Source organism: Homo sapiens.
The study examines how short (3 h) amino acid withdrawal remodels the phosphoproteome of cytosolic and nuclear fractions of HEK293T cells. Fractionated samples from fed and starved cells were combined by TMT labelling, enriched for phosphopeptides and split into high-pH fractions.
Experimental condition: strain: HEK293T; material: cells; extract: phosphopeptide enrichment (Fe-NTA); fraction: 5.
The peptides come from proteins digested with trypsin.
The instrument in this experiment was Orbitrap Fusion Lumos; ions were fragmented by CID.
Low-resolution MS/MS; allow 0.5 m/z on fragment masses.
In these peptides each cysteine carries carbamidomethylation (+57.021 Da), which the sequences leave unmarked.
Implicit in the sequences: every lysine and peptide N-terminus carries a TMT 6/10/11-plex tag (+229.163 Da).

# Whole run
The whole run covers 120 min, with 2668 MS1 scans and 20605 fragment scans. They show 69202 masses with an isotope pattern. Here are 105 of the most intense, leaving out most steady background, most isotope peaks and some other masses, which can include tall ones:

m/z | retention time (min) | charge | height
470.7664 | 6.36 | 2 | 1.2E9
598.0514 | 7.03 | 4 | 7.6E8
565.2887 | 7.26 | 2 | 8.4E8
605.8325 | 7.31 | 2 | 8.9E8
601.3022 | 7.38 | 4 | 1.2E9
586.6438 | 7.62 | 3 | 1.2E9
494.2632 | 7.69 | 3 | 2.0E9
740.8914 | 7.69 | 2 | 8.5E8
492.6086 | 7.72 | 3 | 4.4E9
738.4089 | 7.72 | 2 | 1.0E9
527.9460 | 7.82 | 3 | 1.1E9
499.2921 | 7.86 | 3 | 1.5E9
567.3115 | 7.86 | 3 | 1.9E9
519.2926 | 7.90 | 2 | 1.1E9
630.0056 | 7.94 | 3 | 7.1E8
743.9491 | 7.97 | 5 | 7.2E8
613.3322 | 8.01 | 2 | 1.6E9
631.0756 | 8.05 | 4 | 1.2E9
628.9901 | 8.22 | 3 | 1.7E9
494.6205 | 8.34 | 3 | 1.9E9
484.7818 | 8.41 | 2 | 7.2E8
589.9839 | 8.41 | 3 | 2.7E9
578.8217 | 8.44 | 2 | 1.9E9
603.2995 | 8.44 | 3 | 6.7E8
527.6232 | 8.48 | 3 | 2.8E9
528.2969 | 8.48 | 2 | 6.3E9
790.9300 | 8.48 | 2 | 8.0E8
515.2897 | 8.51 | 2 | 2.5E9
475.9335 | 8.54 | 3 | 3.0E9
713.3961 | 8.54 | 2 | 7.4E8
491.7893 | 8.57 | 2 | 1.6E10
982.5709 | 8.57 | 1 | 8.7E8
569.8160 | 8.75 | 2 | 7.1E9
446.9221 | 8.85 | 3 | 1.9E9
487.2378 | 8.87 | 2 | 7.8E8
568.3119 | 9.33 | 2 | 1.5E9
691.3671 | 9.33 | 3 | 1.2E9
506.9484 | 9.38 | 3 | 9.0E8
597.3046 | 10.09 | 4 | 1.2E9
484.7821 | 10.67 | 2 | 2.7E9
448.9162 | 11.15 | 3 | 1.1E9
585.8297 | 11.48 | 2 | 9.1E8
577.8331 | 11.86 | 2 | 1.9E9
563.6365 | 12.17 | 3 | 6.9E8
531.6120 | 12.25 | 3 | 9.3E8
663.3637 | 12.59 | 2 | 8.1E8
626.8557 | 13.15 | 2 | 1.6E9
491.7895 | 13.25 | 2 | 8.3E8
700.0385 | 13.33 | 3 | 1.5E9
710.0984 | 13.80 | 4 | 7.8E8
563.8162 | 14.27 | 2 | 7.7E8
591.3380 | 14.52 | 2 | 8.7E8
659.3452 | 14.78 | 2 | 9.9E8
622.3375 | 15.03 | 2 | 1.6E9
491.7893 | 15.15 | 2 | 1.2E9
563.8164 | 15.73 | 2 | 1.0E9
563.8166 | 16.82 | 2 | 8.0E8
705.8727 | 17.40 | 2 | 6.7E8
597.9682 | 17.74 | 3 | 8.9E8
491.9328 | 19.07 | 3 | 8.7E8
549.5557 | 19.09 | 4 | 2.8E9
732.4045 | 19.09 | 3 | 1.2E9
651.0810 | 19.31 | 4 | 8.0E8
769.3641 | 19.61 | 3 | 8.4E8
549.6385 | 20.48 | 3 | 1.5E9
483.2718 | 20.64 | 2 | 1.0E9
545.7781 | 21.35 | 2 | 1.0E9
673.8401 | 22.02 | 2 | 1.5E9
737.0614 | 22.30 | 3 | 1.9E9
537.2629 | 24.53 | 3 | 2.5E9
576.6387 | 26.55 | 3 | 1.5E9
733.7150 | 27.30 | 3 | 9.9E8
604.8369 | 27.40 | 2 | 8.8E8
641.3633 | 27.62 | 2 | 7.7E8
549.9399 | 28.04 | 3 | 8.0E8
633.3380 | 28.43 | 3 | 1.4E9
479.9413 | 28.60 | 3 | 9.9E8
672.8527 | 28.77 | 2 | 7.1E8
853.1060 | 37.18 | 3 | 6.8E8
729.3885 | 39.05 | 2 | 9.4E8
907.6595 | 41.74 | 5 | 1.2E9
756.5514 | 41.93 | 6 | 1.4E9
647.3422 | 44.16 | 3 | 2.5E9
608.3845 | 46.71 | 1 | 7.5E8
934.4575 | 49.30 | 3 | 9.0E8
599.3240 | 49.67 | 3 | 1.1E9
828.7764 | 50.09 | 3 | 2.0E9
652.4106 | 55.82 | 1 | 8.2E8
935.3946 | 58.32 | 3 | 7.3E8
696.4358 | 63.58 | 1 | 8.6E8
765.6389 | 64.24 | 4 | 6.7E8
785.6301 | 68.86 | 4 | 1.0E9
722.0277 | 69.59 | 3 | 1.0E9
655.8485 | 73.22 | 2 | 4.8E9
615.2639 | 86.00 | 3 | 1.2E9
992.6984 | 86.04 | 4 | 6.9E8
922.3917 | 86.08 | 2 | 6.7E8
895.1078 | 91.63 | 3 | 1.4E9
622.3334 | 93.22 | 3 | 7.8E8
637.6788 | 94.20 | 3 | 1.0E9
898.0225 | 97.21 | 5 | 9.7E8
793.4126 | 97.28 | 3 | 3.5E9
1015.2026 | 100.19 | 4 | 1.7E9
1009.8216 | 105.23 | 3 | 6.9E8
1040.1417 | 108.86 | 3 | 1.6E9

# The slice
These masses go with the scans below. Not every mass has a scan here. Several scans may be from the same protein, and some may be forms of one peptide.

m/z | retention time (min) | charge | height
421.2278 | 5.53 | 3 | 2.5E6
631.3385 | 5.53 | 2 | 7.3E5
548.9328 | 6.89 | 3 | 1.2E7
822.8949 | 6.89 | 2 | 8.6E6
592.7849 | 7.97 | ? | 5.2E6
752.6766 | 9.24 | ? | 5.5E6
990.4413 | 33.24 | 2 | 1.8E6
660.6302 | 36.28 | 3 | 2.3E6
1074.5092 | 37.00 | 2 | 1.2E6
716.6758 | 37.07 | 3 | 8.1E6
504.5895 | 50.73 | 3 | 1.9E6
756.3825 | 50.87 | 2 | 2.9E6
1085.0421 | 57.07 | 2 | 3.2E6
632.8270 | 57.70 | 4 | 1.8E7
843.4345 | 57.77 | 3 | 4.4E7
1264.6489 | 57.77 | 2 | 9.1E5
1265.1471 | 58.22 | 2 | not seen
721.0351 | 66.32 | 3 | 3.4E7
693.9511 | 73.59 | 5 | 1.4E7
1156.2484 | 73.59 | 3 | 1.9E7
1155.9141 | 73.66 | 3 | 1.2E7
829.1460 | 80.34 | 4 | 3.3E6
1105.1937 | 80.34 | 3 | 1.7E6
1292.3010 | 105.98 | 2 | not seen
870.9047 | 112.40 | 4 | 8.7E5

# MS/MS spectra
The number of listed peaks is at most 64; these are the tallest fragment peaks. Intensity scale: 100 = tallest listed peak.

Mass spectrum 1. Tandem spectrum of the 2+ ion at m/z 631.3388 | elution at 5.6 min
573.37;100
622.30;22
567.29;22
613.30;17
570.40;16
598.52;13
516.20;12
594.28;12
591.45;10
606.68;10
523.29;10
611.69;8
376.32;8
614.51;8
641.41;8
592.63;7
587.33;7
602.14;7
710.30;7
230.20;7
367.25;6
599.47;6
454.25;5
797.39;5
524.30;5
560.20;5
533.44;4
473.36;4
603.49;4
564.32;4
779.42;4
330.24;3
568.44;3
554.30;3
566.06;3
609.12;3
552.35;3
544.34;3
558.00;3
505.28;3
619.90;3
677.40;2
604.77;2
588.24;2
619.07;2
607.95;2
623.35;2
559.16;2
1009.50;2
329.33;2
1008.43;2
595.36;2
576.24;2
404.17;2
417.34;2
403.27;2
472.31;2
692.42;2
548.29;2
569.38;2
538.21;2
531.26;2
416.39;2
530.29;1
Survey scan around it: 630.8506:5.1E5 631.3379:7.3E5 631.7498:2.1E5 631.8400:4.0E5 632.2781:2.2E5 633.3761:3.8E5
Possible peptides:
1. HSS(ph)APPK (confident)
From: FACT complex subunit SPT16 (SUPT16H, Q9Y5B9) (or a close relative)
Interpreted peaks:
parent-H2O^2	622.30
y3	570.40
b4-H3PO4	594.28
b3-H3PO4	523.29
y1	376.32
y4	641.41
b1	367.25
b2	454.25
y6-H3PO4	797.39
b3-H3PO4 13C	524.30
y2	473.36
y3-H2O	552.35
b4-H3PO4 13C	595.36

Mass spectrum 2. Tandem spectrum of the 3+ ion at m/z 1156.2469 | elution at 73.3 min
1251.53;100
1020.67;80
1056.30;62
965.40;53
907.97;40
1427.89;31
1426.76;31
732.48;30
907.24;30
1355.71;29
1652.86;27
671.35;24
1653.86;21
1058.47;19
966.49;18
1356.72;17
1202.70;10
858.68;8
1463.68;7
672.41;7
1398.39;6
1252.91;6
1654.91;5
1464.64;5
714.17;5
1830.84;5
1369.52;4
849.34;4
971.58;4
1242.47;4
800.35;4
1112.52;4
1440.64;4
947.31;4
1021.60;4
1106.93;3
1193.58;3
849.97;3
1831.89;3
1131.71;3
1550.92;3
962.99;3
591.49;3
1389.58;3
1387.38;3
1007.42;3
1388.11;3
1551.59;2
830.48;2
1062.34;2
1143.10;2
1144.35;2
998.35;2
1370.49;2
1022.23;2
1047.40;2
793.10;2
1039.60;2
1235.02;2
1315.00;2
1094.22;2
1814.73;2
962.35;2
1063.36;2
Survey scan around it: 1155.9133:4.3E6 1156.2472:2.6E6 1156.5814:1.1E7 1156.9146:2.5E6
Possible peptides:
1. YGGSVGSQPPPVAPEPGPVPSS(ph)PSQEPPTK with an M+1 precursor (probable)
2. YGGSVGSQPPPVAPEPGPVPS(ph)SPSQEPPTK with an M+1 precursor (unlikely)
Too few site-determining ions to place the modification firmly.
From: UBX domain-containing protein 1 (UBXN1, Q04323)
Interpreted peaks for the first candidate:
y22^2	1251.53
y17^2	1020.67
y18^2	1056.30
b8	965.40
y26-H2O^2	1427.89
b13	1426.76
y11^2	732.48
y15^2	907.24
b12	1355.71
b15	1652.86
y4	671.35
b15 13C	1653.86
b8 13C	966.49
b12 13C	1356.72
y21^2	1202.70
y11	1463.68
y4 13C	672.41
y11 13C	1464.64
y17-H3PO4^2	971.58
y5	800.35
y8	1112.52
y21-H2O^2	1193.58
y16-H2O^2	962.99
y9-H3PO4^2	591.49
y25^2	1387.38
y13^2	830.48

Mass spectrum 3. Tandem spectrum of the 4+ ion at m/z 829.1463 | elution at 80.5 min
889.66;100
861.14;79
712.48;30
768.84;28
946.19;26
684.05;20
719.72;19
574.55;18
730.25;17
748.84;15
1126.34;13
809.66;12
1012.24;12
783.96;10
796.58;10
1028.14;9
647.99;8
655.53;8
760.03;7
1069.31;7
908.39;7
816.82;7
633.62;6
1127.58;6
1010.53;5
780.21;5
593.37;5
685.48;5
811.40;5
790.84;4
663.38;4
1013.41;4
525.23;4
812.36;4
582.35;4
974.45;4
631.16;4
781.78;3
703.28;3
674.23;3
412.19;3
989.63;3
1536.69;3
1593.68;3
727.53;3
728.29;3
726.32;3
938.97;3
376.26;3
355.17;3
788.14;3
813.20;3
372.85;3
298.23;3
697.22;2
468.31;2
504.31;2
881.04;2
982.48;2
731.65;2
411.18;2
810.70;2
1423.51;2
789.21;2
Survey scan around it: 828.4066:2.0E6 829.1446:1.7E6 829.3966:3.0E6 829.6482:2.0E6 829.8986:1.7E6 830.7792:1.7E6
Possible peptides:
1. QGS(ph)DEWGGPAELGPGEAGPGWQDKPPR (confident)
From: Protein Smaug homolog 2 (SAMD4B, Q5PRF9)
Interpreted peaks:
y15^2	889.66
y14^2	861.14
b11^2	712.48
b12^2	768.84
y16^2	946.19
y10^2	684.05
y11^2 or b12-H3PO4^2	719.72
y14^3	574.55
y19^3	730.25
b8	1126.34
b6	1012.24
y12^2	783.96
b10^2	647.99
y9^2	655.53
b7	1069.31
y17^2	1010.53
b6 13C	1013.41
b3	582.35
b17^2	974.45
b12	1536.69
b13	1593.68
b5-H3PO4	728.29
y4	726.32
b16^2	938.97
b4	697.22
b11	1423.51

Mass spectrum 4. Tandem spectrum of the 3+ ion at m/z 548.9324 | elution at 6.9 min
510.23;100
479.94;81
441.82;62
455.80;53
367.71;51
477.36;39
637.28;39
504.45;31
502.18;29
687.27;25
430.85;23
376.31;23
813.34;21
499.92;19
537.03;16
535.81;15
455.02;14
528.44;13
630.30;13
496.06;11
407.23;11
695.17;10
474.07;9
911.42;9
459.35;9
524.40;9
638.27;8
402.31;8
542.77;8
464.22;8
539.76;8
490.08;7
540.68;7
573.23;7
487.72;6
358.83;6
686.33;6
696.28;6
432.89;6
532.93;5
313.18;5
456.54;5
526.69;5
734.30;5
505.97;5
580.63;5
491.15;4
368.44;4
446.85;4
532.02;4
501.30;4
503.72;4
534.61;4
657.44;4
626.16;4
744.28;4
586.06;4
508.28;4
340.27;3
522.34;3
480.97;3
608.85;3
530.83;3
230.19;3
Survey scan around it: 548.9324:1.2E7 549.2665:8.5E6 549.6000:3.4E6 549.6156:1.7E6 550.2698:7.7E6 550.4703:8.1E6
Possible peptides:
1. TGAGGGGGS(ph)PCTK (confident)
From: Homeobox protein Hox-D11 (HOXD11, P31277)
Interpreted peaks:
y6^2	479.94
b10-H3PO4^2	455.80
y4^2	367.71
y2	477.36
y3	637.28
b10^2	504.45
b7	687.27
y6-H3PO4^2	430.85
y1	376.31
b9-H3PO4	813.34
y8^2	537.03
b11-H3PO4^2	535.81
b6	630.30
b9-H3PO4^2	407.23
b9	911.42
b3 or y2-H2O	459.35
y3 13C	638.27
y5-H3PO4^2	402.31
y7^2	508.28
y12-H3PO4^2	608.85

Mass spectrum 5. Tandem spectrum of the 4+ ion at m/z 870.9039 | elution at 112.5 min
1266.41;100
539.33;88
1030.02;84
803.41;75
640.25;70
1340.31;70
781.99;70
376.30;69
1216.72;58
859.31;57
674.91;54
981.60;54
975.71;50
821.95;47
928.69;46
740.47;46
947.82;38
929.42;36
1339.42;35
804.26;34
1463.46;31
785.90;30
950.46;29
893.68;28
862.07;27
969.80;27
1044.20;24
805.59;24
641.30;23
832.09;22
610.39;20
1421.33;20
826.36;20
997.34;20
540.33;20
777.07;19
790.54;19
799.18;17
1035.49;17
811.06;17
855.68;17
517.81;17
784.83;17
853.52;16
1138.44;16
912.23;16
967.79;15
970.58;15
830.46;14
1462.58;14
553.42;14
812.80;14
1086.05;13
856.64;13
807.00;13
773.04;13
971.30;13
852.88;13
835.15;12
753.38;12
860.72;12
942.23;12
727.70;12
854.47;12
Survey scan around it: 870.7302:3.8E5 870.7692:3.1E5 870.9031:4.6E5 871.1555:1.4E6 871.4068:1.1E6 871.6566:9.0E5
Possible peptides:
1. HSS(ph)ADNLANEMTYITETEDVFYTYK (possible)
2. HS(ph)SADNLANEMTYITETEDVFYTYK (possible)
Too few site-determining ions to place the modification firmly.
From: Tyrosine-protein phosphatase non-receptor type 3 (PTPN3, P26045)
Interpreted peaks for the first candidate:
b20^2	1266.41
y2	539.33
y4	803.41
y3	640.25
b12-H2O^2	781.99
y1	376.30
b19^2	1216.72
b10^2	674.91
b14^2	928.69
b11^2	740.47
b21^2	1339.42
y4 13C	804.26
y5	950.46
b16^2	1044.20
y3 13C	641.30
b9^2	610.39
b22^2	1421.33
y2 13C	540.33
b7^2	517.81
b11-NH3 or b23-H2O^2	1462.58
b8^2	553.42

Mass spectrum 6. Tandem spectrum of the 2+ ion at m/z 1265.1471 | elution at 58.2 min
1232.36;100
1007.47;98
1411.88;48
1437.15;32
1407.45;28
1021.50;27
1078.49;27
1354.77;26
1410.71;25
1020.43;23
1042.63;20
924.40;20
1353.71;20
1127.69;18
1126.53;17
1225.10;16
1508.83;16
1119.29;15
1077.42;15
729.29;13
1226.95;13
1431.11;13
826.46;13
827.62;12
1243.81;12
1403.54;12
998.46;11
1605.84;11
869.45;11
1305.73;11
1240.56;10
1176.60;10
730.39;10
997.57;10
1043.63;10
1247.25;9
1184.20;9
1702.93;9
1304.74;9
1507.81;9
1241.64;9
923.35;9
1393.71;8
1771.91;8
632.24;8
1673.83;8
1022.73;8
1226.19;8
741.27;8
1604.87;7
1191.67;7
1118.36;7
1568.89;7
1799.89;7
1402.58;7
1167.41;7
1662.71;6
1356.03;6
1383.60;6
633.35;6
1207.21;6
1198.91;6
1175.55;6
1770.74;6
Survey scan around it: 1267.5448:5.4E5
Possible peptides:
1. AAQQLQQEGGLGPPPPPPPS(ph)PR with an M+1 precursor (probable)
2. AAQQLQQ(deam)EGGLGPPPPPPPS(ph)PR (unlikely)
A deamidated peptide is hard to tell from a heavier isotope of the unmodified one.
From: Homeobox protein Nkx-2.4 (NKX2-4, Q9H2Z4)
Interpreted peaks for the first candidate:
y9	1021.50
b12	1410.71
y8	924.40
b11	1353.71
b8	1126.53
y7-H3PO4	729.29
y8-H3PO4	826.46
b6	869.45
b10	1240.56
b7	997.57
y14-H3PO4	1304.74
b13	1507.81
b10 13C	1241.64
b12-NH3	1393.71
y6-H3PO4	632.24
a15	1673.83
b5	741.27
b14	1604.87
y14	1402.58
y11	1175.55
y17-NH3	1770.74

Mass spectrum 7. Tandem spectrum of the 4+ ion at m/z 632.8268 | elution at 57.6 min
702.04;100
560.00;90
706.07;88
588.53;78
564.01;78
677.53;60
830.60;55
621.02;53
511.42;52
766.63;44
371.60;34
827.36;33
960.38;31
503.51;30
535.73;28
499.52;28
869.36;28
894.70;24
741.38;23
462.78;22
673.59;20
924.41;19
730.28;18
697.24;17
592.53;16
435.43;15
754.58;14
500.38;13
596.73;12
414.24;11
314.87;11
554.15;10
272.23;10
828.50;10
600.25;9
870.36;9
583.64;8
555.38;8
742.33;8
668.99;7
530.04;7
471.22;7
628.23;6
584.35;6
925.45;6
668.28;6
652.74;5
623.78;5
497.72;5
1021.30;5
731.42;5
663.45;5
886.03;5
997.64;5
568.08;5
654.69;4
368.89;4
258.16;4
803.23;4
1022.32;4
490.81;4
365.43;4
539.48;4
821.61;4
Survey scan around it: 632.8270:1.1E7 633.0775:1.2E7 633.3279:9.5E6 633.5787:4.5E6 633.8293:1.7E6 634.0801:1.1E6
Possible peptides:
1. AAQQLQQEGGLGPPPPPPPS(ph)PR (confident)
From: Homeobox protein Nkx-2.4 (NKX2-4, Q9H2Z4)
Interpreted peaks:
y14^2	702.04
y10^2	560.00
b12^2	706.07
y11^2	588.53
b11^2	677.53
y16^2	830.60
y9^2	511.42
y15^2	766.63
y7	827.36
b6	869.36
y17^2	894.70
b5	741.38
y13^2	673.59
y8	924.41
y6	730.28
b6^2	435.43
b13^2	754.58
b4^2	314.87
y2	272.23
y7 13C	828.50
b6 13C	870.36
b5 13C	742.33
b4	628.23
y8 13C	925.45
b11-H2O^2	668.28
y14-H3PO4^2	652.74
y9	1021.30
y6 13C	731.42
y9 13C	1022.32
y11-H3PO4^2	539.48

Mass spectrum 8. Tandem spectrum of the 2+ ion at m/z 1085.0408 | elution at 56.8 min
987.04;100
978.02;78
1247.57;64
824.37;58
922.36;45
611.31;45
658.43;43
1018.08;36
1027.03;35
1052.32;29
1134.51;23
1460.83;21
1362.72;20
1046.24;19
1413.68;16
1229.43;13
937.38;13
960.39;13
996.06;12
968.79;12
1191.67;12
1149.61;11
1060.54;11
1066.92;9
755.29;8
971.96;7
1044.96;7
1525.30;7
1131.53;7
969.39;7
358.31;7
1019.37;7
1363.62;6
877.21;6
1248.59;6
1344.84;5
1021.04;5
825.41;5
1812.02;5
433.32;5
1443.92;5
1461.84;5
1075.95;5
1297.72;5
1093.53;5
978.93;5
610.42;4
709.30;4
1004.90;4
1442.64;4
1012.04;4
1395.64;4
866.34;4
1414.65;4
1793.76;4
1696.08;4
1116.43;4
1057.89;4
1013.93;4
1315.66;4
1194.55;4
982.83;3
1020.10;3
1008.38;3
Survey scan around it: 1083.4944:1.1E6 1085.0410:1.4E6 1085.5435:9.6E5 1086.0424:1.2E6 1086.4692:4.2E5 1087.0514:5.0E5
Possible peptides:
1. GAPSS(ph)PATGVLPS(ph)PQGK (likely)
2. GAPS(ph)SPATGVLPS(ph)PQGK (unlikely)
Too few site-determining ions to place the modification firmly.
From: Nucleoporin NUP188 (NUP188, Q5SRE5)
Interpreted peaks for the first candidate:
b11	1247.57
y6-H3PO4	824.37
y6	922.36
b5-H3PO4	611.31
y4	658.43
b10 or y8	1134.51
y12	1460.83
y12-H3PO4	1362.72
b13-H3PO4	1413.68
b11-H2O	1229.43
b9-H3PO4 or y7-H3PO4	937.38
b8-H2O	960.39
y9	1191.67
b11-H3PO4	1149.61
b7	877.21
b11 13C	1248.59
b12	1344.84
y15	1812.02
y2	433.32
y12 13C	1461.84
parent-H2O^2	1075.95
y9-H3PO4	1093.53
b5	709.30
y12-H2O	1442.64
b13-H3PO4 13C	1414.65
y10-H3PO4	1194.55

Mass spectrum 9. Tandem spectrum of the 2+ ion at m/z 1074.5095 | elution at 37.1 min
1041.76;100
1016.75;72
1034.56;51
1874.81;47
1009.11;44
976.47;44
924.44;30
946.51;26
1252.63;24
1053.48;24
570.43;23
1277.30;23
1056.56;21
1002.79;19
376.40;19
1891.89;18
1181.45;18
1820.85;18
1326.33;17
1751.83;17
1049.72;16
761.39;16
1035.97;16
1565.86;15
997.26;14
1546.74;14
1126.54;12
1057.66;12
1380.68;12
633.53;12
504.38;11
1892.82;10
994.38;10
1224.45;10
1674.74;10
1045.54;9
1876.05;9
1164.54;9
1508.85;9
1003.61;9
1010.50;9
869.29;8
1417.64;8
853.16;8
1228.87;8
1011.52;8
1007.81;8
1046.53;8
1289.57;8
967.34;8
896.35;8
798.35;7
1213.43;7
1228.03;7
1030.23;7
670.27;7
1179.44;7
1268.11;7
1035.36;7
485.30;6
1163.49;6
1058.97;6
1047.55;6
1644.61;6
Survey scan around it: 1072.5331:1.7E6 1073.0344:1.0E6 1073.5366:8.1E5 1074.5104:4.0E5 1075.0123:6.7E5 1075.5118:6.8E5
Possible peptides:
1. S(ph)WGQQAQEYQEQK (confident)
From: F-actin-uncapping protein LRRC16A (CARMIL1, Q5VZK9)
Interpreted peaks:
y5	924.44
y8	1252.63
y6	1053.48
y1	376.40
y7	1181.45
y12	1751.83
y4	761.39
y11	1565.86
b11-H3PO4	1546.74
b8-H3PO4	1126.54
y9	1380.68
y3	633.53
y2	504.38
b8	1224.45
b12-H3PO4	1674.74
y7-NH3	1164.54
y10	1508.85
b6-H3PO4	869.29
b10-H3PO4	1417.64
b9-H3PO4	1289.57
b6	967.34
b5	896.35
b5-H3PO4	798.35
b4-H3PO4	670.27
b2-H3PO4	485.30
y7-H2O	1163.49
b11	1644.61

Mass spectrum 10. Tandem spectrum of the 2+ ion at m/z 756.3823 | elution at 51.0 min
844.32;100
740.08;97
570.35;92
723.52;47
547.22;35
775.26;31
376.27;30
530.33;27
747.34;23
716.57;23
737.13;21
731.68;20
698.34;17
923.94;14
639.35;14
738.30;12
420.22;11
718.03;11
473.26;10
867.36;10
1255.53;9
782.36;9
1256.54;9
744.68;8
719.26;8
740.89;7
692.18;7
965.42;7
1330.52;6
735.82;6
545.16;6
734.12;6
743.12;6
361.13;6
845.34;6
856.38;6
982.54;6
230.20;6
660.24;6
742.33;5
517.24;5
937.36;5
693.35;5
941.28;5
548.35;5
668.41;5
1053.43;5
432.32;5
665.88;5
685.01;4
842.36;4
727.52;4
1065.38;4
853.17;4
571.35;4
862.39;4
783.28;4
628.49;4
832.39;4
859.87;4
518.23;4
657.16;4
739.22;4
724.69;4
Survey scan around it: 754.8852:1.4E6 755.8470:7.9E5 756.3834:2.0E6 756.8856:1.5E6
Possible peptides:
1. MADLDS(ph)PPK (confident)
From: Conserved oligomeric Golgi complex subunit 4 (COG4, Q9H9E3)
Interpreted peaks:
b6-H3PO4	844.32
y3	570.35
b3	547.22
b5	775.26
y1	376.27
y4	737.13
y4-H3PO4	639.35
y4 13C	738.30
y2	473.26
y6-H3PO4	867.36
y6	965.42
b1	361.13
b6-H3PO4 13C	845.34
y7-H3PO4	982.54
b4	660.24
b7-H3PO4	941.28
b3 13C	548.35
y8-H3PO4	1053.43
b2	432.32
y3 13C	571.35

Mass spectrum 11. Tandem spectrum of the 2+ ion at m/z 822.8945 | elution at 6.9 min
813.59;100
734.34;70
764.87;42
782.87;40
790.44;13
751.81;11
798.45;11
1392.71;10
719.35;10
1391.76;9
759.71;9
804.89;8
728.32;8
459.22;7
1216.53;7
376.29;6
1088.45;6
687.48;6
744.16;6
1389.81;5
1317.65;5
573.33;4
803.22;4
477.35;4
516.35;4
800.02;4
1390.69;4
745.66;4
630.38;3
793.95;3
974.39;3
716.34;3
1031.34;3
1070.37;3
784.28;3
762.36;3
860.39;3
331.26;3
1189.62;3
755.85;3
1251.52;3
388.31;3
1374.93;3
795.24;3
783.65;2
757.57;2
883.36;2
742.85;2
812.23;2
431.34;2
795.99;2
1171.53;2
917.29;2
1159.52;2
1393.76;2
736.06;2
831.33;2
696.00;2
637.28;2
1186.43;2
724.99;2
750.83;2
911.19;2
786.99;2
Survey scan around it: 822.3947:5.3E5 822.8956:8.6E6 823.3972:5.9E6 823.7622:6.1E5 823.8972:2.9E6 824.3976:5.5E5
The same neutral mass as scan 4, in a different charge state and at about the same time. The peaks in common include scan 4's b6, b7, y1, y2 and y3.
Possible peptides:
1. TGAGGGGGS(ph)PCTK (confident)
From: Homeobox protein Hox-D11 (HOXD11, P31277)
Interpreted peaks:
y4	734.34
y12-H3PO4	1216.53
y1	376.29
y10-H3PO4	1088.45
b7	687.48
b5	573.33
y2	477.35
b4	516.35
b6	630.38
y8-H3PO4	974.39
y9-H3PO4	1031.34
b11-H3PO4	1070.37
y6-H3PO4	860.39
b1	331.26
b12-H2O	1251.52
b2	388.31
a3	431.34
b12-H3PO4	1171.53
y7-H3PO4	917.29
y11-H3PO4	1159.52
y3	637.28

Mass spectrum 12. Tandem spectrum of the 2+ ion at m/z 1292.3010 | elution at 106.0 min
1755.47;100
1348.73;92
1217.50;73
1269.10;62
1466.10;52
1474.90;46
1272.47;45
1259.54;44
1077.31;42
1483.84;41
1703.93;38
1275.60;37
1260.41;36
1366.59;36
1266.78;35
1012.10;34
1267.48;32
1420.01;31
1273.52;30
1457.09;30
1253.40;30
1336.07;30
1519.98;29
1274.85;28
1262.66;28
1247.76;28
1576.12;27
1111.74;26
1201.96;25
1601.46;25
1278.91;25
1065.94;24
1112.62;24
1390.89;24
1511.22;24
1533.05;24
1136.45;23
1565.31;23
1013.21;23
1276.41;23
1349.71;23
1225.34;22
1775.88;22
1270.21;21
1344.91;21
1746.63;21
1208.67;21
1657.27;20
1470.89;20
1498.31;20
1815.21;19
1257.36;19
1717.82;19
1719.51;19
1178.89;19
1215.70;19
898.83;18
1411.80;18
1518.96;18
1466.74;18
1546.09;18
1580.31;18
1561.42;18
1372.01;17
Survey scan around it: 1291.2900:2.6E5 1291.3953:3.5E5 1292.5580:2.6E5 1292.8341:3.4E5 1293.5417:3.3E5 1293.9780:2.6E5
Possible peptides: no confident match

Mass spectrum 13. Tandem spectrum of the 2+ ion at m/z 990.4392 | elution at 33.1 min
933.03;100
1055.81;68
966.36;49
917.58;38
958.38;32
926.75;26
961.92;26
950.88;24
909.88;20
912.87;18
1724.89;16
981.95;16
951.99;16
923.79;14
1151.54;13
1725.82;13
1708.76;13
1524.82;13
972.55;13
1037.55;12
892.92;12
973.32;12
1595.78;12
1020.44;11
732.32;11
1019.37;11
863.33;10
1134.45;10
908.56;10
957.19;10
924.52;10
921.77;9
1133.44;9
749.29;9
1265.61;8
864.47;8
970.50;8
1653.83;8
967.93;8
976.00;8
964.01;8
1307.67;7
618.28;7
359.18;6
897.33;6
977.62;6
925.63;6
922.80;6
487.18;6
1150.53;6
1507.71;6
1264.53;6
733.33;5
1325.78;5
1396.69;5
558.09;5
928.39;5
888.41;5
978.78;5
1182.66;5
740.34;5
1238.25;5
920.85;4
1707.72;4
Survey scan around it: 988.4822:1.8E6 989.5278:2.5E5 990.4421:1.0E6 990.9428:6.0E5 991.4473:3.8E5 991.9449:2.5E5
Possible peptides:
1. EQMMNSSIS(ph)SGSGSLR (unlikely)
2. EQMMNSSISSGS(ph)GSLR (unlikely)
3. EQMMNSSISSGSGS(ph)LR (unlikely)
4. EQMMNSSISS(ph)GSGSLR (unlikely)
Too few site-determining ions to place the modification firmly.
From: Isoform 8 of Disks large homolog 1 (DLG1, Q12959-8) (or a close relative)
Interpreted peaks for the first candidate:
b7	1037.55
b7-NH3	1020.44
b4-NH3 or y8-H3PO4	732.32
b7-H2O or y11-H3PO4	1019.37
b5	863.33
y12-H3PO4 or b8-NH3	1133.44
b4	749.29
b3	618.28
b1	359.18
b2	487.18
b8	1150.53
b13-H3PO4	1507.71
y13-H3PO4	1264.53
b15-H3PO4	1707.72

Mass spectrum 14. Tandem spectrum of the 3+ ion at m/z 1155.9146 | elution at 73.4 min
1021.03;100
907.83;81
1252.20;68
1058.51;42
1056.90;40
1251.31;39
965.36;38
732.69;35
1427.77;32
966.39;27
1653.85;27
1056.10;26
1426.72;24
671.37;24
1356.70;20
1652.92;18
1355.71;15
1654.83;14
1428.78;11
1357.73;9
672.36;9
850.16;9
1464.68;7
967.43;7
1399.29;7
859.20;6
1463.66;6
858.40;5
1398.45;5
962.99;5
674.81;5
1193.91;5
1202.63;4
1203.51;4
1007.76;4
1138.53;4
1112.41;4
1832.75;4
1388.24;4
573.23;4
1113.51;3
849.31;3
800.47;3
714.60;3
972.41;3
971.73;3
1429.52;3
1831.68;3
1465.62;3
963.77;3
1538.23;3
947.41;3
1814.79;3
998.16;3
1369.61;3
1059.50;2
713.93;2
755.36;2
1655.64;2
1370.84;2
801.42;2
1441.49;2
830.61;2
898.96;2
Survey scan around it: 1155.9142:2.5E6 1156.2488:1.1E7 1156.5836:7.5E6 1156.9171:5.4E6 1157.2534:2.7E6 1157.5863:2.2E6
Possible peptides:
1. YGGSVGSQPPPVAPEPGPVPSS(ph)PSQEPPTK (likely)
2. YGGSVGSQPPPVAPEPGPVPS(ph)SPSQEPPTK (unlikely)
Too few site-determining ions to place the modification firmly.
From: UBX domain-containing protein 1 (UBXN1, Q04323)
Interpreted peaks for the first candidate:
y15^2	907.83
y19-H3PO4^2	1056.90
y22^2	1251.31
b8	965.36
y11^2 or y12-H3PO4^2	732.69
y26-H2O^2	1427.77
b8 13C	966.39
y18^2	1056.10
b13	1426.72
y4	671.37
b15	1652.92
b12	1355.71
y4 13C	672.36
y12-H3PO4	1464.68
y11	1463.66
y15-H3PO4^2	858.40
y16-H2O^2	962.99
y5	800.47
y12-H3PO4 13C	1465.62
b8-H2O	947.41

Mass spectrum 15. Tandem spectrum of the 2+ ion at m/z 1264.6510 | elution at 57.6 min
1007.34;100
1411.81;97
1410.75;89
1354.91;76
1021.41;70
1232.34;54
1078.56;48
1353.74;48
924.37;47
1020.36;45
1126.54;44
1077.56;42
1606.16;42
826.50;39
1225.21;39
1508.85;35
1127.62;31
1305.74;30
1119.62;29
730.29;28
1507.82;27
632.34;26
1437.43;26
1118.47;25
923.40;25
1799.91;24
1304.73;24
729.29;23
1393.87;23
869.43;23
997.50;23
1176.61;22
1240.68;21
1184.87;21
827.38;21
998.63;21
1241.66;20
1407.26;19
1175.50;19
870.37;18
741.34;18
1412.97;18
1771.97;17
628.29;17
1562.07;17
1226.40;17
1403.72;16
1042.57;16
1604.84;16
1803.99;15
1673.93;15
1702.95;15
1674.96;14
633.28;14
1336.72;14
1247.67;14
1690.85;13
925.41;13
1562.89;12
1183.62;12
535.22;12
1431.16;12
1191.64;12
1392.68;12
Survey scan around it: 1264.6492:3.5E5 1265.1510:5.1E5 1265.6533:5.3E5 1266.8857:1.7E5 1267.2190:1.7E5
The same neutral mass as scan 7, at another charge and at about the same time. Recurring here: scan 7's b4, b5, b6, y6, y7, y8 and y9.
Possible peptides:
1. AAQQLQQEGGLGPPPPPPPS(ph)PR (confident)
From: Homeobox protein Nkx-2.4 (NKX2-4, Q9H2Z4)
Interpreted peaks:
b12 13C	1411.81
b12	1410.75
y9	1021.41
b11	1353.74
y8	924.37
b8	1126.54
y11-H3PO4	1077.56
y8-H3PO4	826.50
b8 13C	1127.62
y6	730.29
b13	1507.82
y6-H3PO4	632.34
y10	1118.47
y9-H3PO4	923.40
y14-H3PO4	1304.73
y7-H3PO4	729.29
b6	869.43
b7	997.50
b10	1240.68
y7	827.38
b10 13C	1241.66
y11	1175.50
b5	741.34
b4	628.29
b14	1604.84
y5	633.28
b11-NH3	1336.72
y13-H3PO4	1247.67
y8 13C	925.41
b9	1183.62
y5-H3PO4	535.22
b12-H2O	1392.68

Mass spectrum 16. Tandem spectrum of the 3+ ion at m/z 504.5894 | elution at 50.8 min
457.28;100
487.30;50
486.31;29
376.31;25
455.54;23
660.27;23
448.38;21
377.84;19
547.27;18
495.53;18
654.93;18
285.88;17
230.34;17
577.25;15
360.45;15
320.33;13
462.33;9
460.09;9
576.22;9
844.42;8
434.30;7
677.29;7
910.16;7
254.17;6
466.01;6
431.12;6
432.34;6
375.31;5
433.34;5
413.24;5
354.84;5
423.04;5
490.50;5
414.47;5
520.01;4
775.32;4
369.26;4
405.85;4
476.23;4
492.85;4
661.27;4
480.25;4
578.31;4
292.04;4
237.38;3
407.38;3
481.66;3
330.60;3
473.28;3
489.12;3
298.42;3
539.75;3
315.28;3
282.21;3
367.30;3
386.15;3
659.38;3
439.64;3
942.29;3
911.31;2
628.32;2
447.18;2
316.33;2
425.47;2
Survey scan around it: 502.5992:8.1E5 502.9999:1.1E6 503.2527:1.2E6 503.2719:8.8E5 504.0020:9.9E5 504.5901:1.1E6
Same neutral mass as scan 10, in a different charge state and at about the same time. Recurring here: scan 10's b3, b4, b5, y1 and y2.
Possible peptides:
1. MADLDS(ph)PPK (confident)
From: Conserved oligomeric Golgi complex subunit 4 (COG4, Q9H9E3)
Interpreted peaks:
y1	376.31
b4	660.27
y5-H3PO4^2	377.84
b3	547.27
y3^2	285.88
y4-H3PO4^2	320.33
y8^2	576.22
b6-H3PO4	844.42
y6-H3PO4^2	434.30
b5	775.32
y4^2	369.26
b4 13C	661.27
y2	473.28
b6	942.29

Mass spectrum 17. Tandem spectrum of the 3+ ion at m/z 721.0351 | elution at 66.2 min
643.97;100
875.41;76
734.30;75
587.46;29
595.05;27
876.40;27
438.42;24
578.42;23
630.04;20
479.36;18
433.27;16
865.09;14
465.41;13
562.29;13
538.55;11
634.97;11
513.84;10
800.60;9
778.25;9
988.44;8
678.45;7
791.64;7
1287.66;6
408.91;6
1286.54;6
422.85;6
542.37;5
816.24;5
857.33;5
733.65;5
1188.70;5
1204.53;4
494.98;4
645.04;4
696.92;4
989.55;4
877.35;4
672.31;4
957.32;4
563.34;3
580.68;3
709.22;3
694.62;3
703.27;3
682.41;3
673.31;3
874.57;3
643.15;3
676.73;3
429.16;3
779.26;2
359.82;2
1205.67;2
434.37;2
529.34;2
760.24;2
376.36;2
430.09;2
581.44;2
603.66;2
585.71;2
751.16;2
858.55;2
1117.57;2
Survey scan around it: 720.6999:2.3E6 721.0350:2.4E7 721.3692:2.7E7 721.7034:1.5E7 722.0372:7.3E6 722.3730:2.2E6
Possible peptides:
1. RSS(ph)GFISELPSEEGK (possible)
2. RS(ph)SGFISELPSEEGK (possible)
Too few site-determining ions to place the modification firmly.
From: F-actin-uncapping protein LRRC16A (CARMIL1, Q5VZK9)
Interpreted peaks for the first candidate:
b9^2	643.97
y6	875.41
b8^2	587.46
b9-H3PO4^2	595.05
y6 13C	876.40
y6^2	438.42
b8-H2O^2	578.42
b6^2	479.36
y2	433.27
b13^2	865.09
y3	562.29
b8-H3PO4^2	538.55
b9-H2O^2	634.97
b7-H2O^2	513.84
b12^2	800.60
y5	778.25
y7	988.44
b9	1286.54
b3-H3PO4	542.37
y9	1204.53
y7 13C	989.55
b6	957.32
y3 13C	563.34
y5 13C	779.26
y9 13C	1205.67
y2 13C	434.37
y8	1117.57

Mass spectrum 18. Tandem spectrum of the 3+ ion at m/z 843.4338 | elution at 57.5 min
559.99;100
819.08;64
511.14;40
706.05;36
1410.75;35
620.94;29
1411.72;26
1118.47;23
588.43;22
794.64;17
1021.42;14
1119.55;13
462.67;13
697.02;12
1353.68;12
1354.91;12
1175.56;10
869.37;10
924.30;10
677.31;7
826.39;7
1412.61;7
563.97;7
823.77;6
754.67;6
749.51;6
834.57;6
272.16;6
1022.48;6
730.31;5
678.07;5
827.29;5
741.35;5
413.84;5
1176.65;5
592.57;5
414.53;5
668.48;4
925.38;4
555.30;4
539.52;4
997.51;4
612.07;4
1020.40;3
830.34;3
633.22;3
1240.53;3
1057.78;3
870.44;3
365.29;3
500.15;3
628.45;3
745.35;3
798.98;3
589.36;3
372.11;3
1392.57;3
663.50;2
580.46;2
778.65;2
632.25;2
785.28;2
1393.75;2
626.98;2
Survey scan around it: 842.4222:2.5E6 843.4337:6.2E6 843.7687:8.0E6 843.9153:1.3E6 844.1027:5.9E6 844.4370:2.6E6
The same neutral mass as scan 7, at another charge and at about the same time. The peaks in common include that scan's b12^2, y2, y6, y8, y9, y10^2, y11^2 and y16^2.
Possible peptides:
1. AAQQLQQEGGLGPPPPPPPS(ph)PR (confident)
From: Homeobox protein Nkx-2.4 (NKX2-4, Q9H2Z4)
Interpreted peaks:
y10^2	559.99
y9^2 or y10-H3PO4^2	511.14
b12^2	706.05
b12	1410.75
b10^2	620.94
b12 13C	1411.72
y10	1118.47
y11^2	588.43
y9	1021.42
y10 13C	1119.55
y8^2 or y9-H3PO4^2	462.67
b12-H2O^2	697.02
b11	1353.68
y11	1175.56
b6	869.37
y8	924.30
b11^2	677.31
y8-H3PO4	826.39
y2	272.16
y9 13C	1022.48
y6	730.31
b5	741.35
y8-H3PO4^2	413.84
y11 13C	1176.65
y8 13C	925.38
y11-H3PO4^2	539.52
b7	997.51
y10-H3PO4	1020.40
y16^2	830.34
y5	633.22
b10	1240.53
b6 13C	870.44
y7-H3PO4^2	365.29
b3	500.15
b4	628.45
b2	372.11
y6-H3PO4	632.25

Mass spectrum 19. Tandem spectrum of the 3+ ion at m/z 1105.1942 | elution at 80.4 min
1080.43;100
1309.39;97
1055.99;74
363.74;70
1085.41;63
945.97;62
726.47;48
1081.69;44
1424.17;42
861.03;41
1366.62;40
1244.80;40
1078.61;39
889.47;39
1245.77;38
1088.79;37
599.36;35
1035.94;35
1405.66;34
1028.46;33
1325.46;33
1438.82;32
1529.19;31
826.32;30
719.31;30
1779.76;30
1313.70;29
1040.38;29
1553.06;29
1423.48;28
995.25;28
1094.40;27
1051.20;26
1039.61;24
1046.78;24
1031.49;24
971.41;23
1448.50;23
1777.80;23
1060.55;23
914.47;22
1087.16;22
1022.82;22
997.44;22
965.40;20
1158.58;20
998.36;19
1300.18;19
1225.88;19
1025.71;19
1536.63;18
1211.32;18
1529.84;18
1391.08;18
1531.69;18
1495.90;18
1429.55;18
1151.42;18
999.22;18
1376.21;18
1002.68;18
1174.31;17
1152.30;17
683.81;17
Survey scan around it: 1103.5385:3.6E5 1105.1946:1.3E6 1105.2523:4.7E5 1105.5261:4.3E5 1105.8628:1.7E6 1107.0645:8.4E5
Same neutral mass as scan 3, in a different charge state and at about the same time. Shared peaks include scan 3's b11, b12, y4, y10^2, y14^2, y15^2 and y16^2.
Possible peptides:
1. QGS(ph)DEWGGPAELGPGEAGPGWQDKPPR (confident)
From: Protein Smaug homolog 2 (SAMD4B, Q5PRF9)
Interpreted peaks:
b20^2	1080.43
y23^2	1309.39
y4^2	363.74
y16^2	945.97
y4	726.47
b24-H3PO4^2	1424.17
y14^2	861.03
y10 or y24^2	1366.62
y22^2	1244.80
y15^2	889.47
b4-H3PO4	599.36
b8-H3PO4	1028.46
b11-H3PO4	1325.46
b5	826.32
y11^2	719.31
b11	1423.48
b6-NH3	995.25
y19^2	1094.40
b7-H3PO4	971.41
y15	1777.80
b6-H3PO4	914.47
b17-H2O^2	965.40
y23-H2O^2	1300.18
b12	1536.63
y26-H3PO4^2	1429.55
y21^2	1151.42
b19-H3PO4^2 or b18^2	1002.68
y10^2	683.81

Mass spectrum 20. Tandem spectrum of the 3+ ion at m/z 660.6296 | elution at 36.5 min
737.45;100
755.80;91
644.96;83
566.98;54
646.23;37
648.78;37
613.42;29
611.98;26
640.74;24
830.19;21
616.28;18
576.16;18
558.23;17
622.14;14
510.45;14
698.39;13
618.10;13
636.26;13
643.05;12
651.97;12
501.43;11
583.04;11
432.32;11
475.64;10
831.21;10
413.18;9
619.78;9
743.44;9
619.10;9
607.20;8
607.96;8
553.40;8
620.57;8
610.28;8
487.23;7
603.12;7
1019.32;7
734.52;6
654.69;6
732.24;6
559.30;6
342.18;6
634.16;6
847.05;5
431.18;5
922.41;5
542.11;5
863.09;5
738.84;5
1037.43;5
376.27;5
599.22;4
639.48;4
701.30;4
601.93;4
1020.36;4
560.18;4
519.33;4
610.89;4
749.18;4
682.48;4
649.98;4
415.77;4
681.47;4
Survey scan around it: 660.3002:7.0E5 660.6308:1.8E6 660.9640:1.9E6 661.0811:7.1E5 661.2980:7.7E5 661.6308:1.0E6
Possible peptides:
1. EQMMNSSISSGSGS(ph)LR (possible)
2. EQMMNSSISSGS(ph)GSLR (unlikely)
3. EQMMNSSISS(ph)GSGSLR (unlikely)
4. EQMMNSSIS(ph)SGSGSLR (unlikely)
Too few site-determining ions to place the modification firmly.
From: Isoform 8 of Disks large homolog 1 (DLG1, Q12959-8) (or a close relative)
Interpreted peaks for the first candidate:
b8-H2O^2	566.98
y8	830.19
y12^2	616.28
b8^2	576.16
y6-H3PO4	558.23
y11-H3PO4^2	510.45
y14-H3PO4^2	698.39
y8 13C	831.21
b9^2	619.78
y7	743.44
b2	487.23
b14^2	847.05
b7	1037.43
y5	599.22
y8^2	415.77

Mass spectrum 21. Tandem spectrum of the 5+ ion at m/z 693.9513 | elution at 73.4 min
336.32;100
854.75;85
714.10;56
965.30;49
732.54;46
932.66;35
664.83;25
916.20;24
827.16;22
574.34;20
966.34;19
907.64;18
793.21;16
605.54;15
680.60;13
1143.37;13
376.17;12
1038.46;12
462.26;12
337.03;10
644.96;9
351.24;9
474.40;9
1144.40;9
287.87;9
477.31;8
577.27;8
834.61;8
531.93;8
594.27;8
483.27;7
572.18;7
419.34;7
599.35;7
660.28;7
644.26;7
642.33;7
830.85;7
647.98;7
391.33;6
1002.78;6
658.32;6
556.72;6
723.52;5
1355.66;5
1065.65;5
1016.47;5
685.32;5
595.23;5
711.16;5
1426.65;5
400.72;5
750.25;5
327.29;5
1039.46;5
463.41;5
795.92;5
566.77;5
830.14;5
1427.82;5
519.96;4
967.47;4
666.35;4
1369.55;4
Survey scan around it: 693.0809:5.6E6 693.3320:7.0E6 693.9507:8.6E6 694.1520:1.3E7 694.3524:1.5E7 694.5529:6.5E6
Possible peptides:
1. YGGSVGSQPPPVAPEPGPVPSS(ph)PSQEPPTK (likely)
2. YGGSVGSQPPPVAPEPGPVPS(ph)SPSQEPPTK (unlikely)
3. YGGSVGSQPPPVAPEPGPVPSSPS(ph)QEPPTK (unlikely)
Too few site-determining ions to place the modification firmly.
From: UBX domain-containing protein 1 (UBXN1, Q04323)
Interpreted peaks for the first candidate:
y4^2	336.32
b13^2	714.10
b8	965.30
y11^2	732.54
b15^2	827.16
y3	574.34
b8 13C	966.34
y15^2	907.64
y1	376.17
y3^2	287.87
y2	477.31
b4	594.27
y8^2	556.72
b12	1355.66
b13	1426.65
y5^2	400.72
b6	750.25
b13 13C	1427.82

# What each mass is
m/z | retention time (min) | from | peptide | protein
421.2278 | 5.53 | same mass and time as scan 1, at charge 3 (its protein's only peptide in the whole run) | HSS(ph)APPK | SUPT16H (or a close relative) (rests on one peptide)
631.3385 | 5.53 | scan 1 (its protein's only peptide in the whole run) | HSS(ph)APPK | SUPT16H (or a close relative) (rests on one peptide)
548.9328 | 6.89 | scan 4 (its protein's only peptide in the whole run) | TGAGGGGGS(ph)PCTK | HOXD11 (rests on one peptide)
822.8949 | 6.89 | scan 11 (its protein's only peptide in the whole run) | TGAGGGGGS(ph)PCTK | HOXD11 (rests on one peptide)
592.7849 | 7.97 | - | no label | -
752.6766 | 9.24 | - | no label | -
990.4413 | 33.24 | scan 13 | EQMMNSSIS(ph)SGSGSLR (site uncertain) | DLG1 (or a close relative)
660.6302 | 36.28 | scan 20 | EQMMNSSISSGSGS(ph)LR (site uncertain) | DLG1 (or a close relative)
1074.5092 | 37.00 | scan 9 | S(ph)WGQQAQEYQEQK | CARMIL1
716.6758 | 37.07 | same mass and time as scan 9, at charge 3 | S(ph)WGQQAQEYQEQK | CARMIL1
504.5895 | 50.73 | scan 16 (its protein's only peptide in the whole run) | MADLDS(ph)PPK | COG4 (rests on one peptide)
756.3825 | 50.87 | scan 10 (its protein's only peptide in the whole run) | MADLDS(ph)PPK | COG4 (rests on one peptide)
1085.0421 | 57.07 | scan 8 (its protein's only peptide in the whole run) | GAPSS(ph)PATGVLPS(ph)PQGK (site uncertain) | NUP188 (rests on one peptide)
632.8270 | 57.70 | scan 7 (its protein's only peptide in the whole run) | AAQQLQQEGGLGPPPPPPPS(ph)PR | NKX2-4 (rests on one peptide)
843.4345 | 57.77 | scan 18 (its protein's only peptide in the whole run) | AAQQLQQEGGLGPPPPPPPS(ph)PR | NKX2-4 (rests on one peptide)
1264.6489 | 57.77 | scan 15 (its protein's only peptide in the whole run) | AAQQLQQEGGLGPPPPPPPS(ph)PR | NKX2-4 (rests on one peptide)
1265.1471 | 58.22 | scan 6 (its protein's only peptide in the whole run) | AAQQLQQEGGLGPPPPPPPS(ph)PR with an M+1 precursor | NKX2-4 (rests on one peptide)
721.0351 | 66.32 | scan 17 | RSS(ph)GFISELPSEEGK (site uncertain) | CARMIL1
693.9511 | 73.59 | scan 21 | YGGSVGSQPPPVAPEPGPVPSS(ph)PSQEPPTK (site uncertain) | UBXN1
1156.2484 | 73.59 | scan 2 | YGGSVGSQPPPVAPEPGPVPSS(ph)PSQEPPTK with an M+1 precursor (site uncertain) | UBXN1
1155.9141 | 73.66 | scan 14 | YGGSVGSQPPPVAPEPGPVPSS(ph)PSQEPPTK (site uncertain) | UBXN1
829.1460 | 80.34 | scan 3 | QGS(ph)DEWGGPAELGPGEAGPGWQDKPPR | SAMD4B
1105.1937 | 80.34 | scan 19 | QGS(ph)DEWGGPAELGPGEAGPGWQDKPPR | SAMD4B
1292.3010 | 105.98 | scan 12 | no label | -
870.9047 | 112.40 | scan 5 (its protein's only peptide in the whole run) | HSS(ph)ADNLANEMTYITETEDVFYTYK (site uncertain) | PTPN3 (rests on one peptide)

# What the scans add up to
- Scans 9 and 17: 2 peptides of F-actin-uncapping protein LRRC16A (CARMIL1, Q5VZK9). These scans cover residues 966-980 and 1331-1343 of its 1371 residues.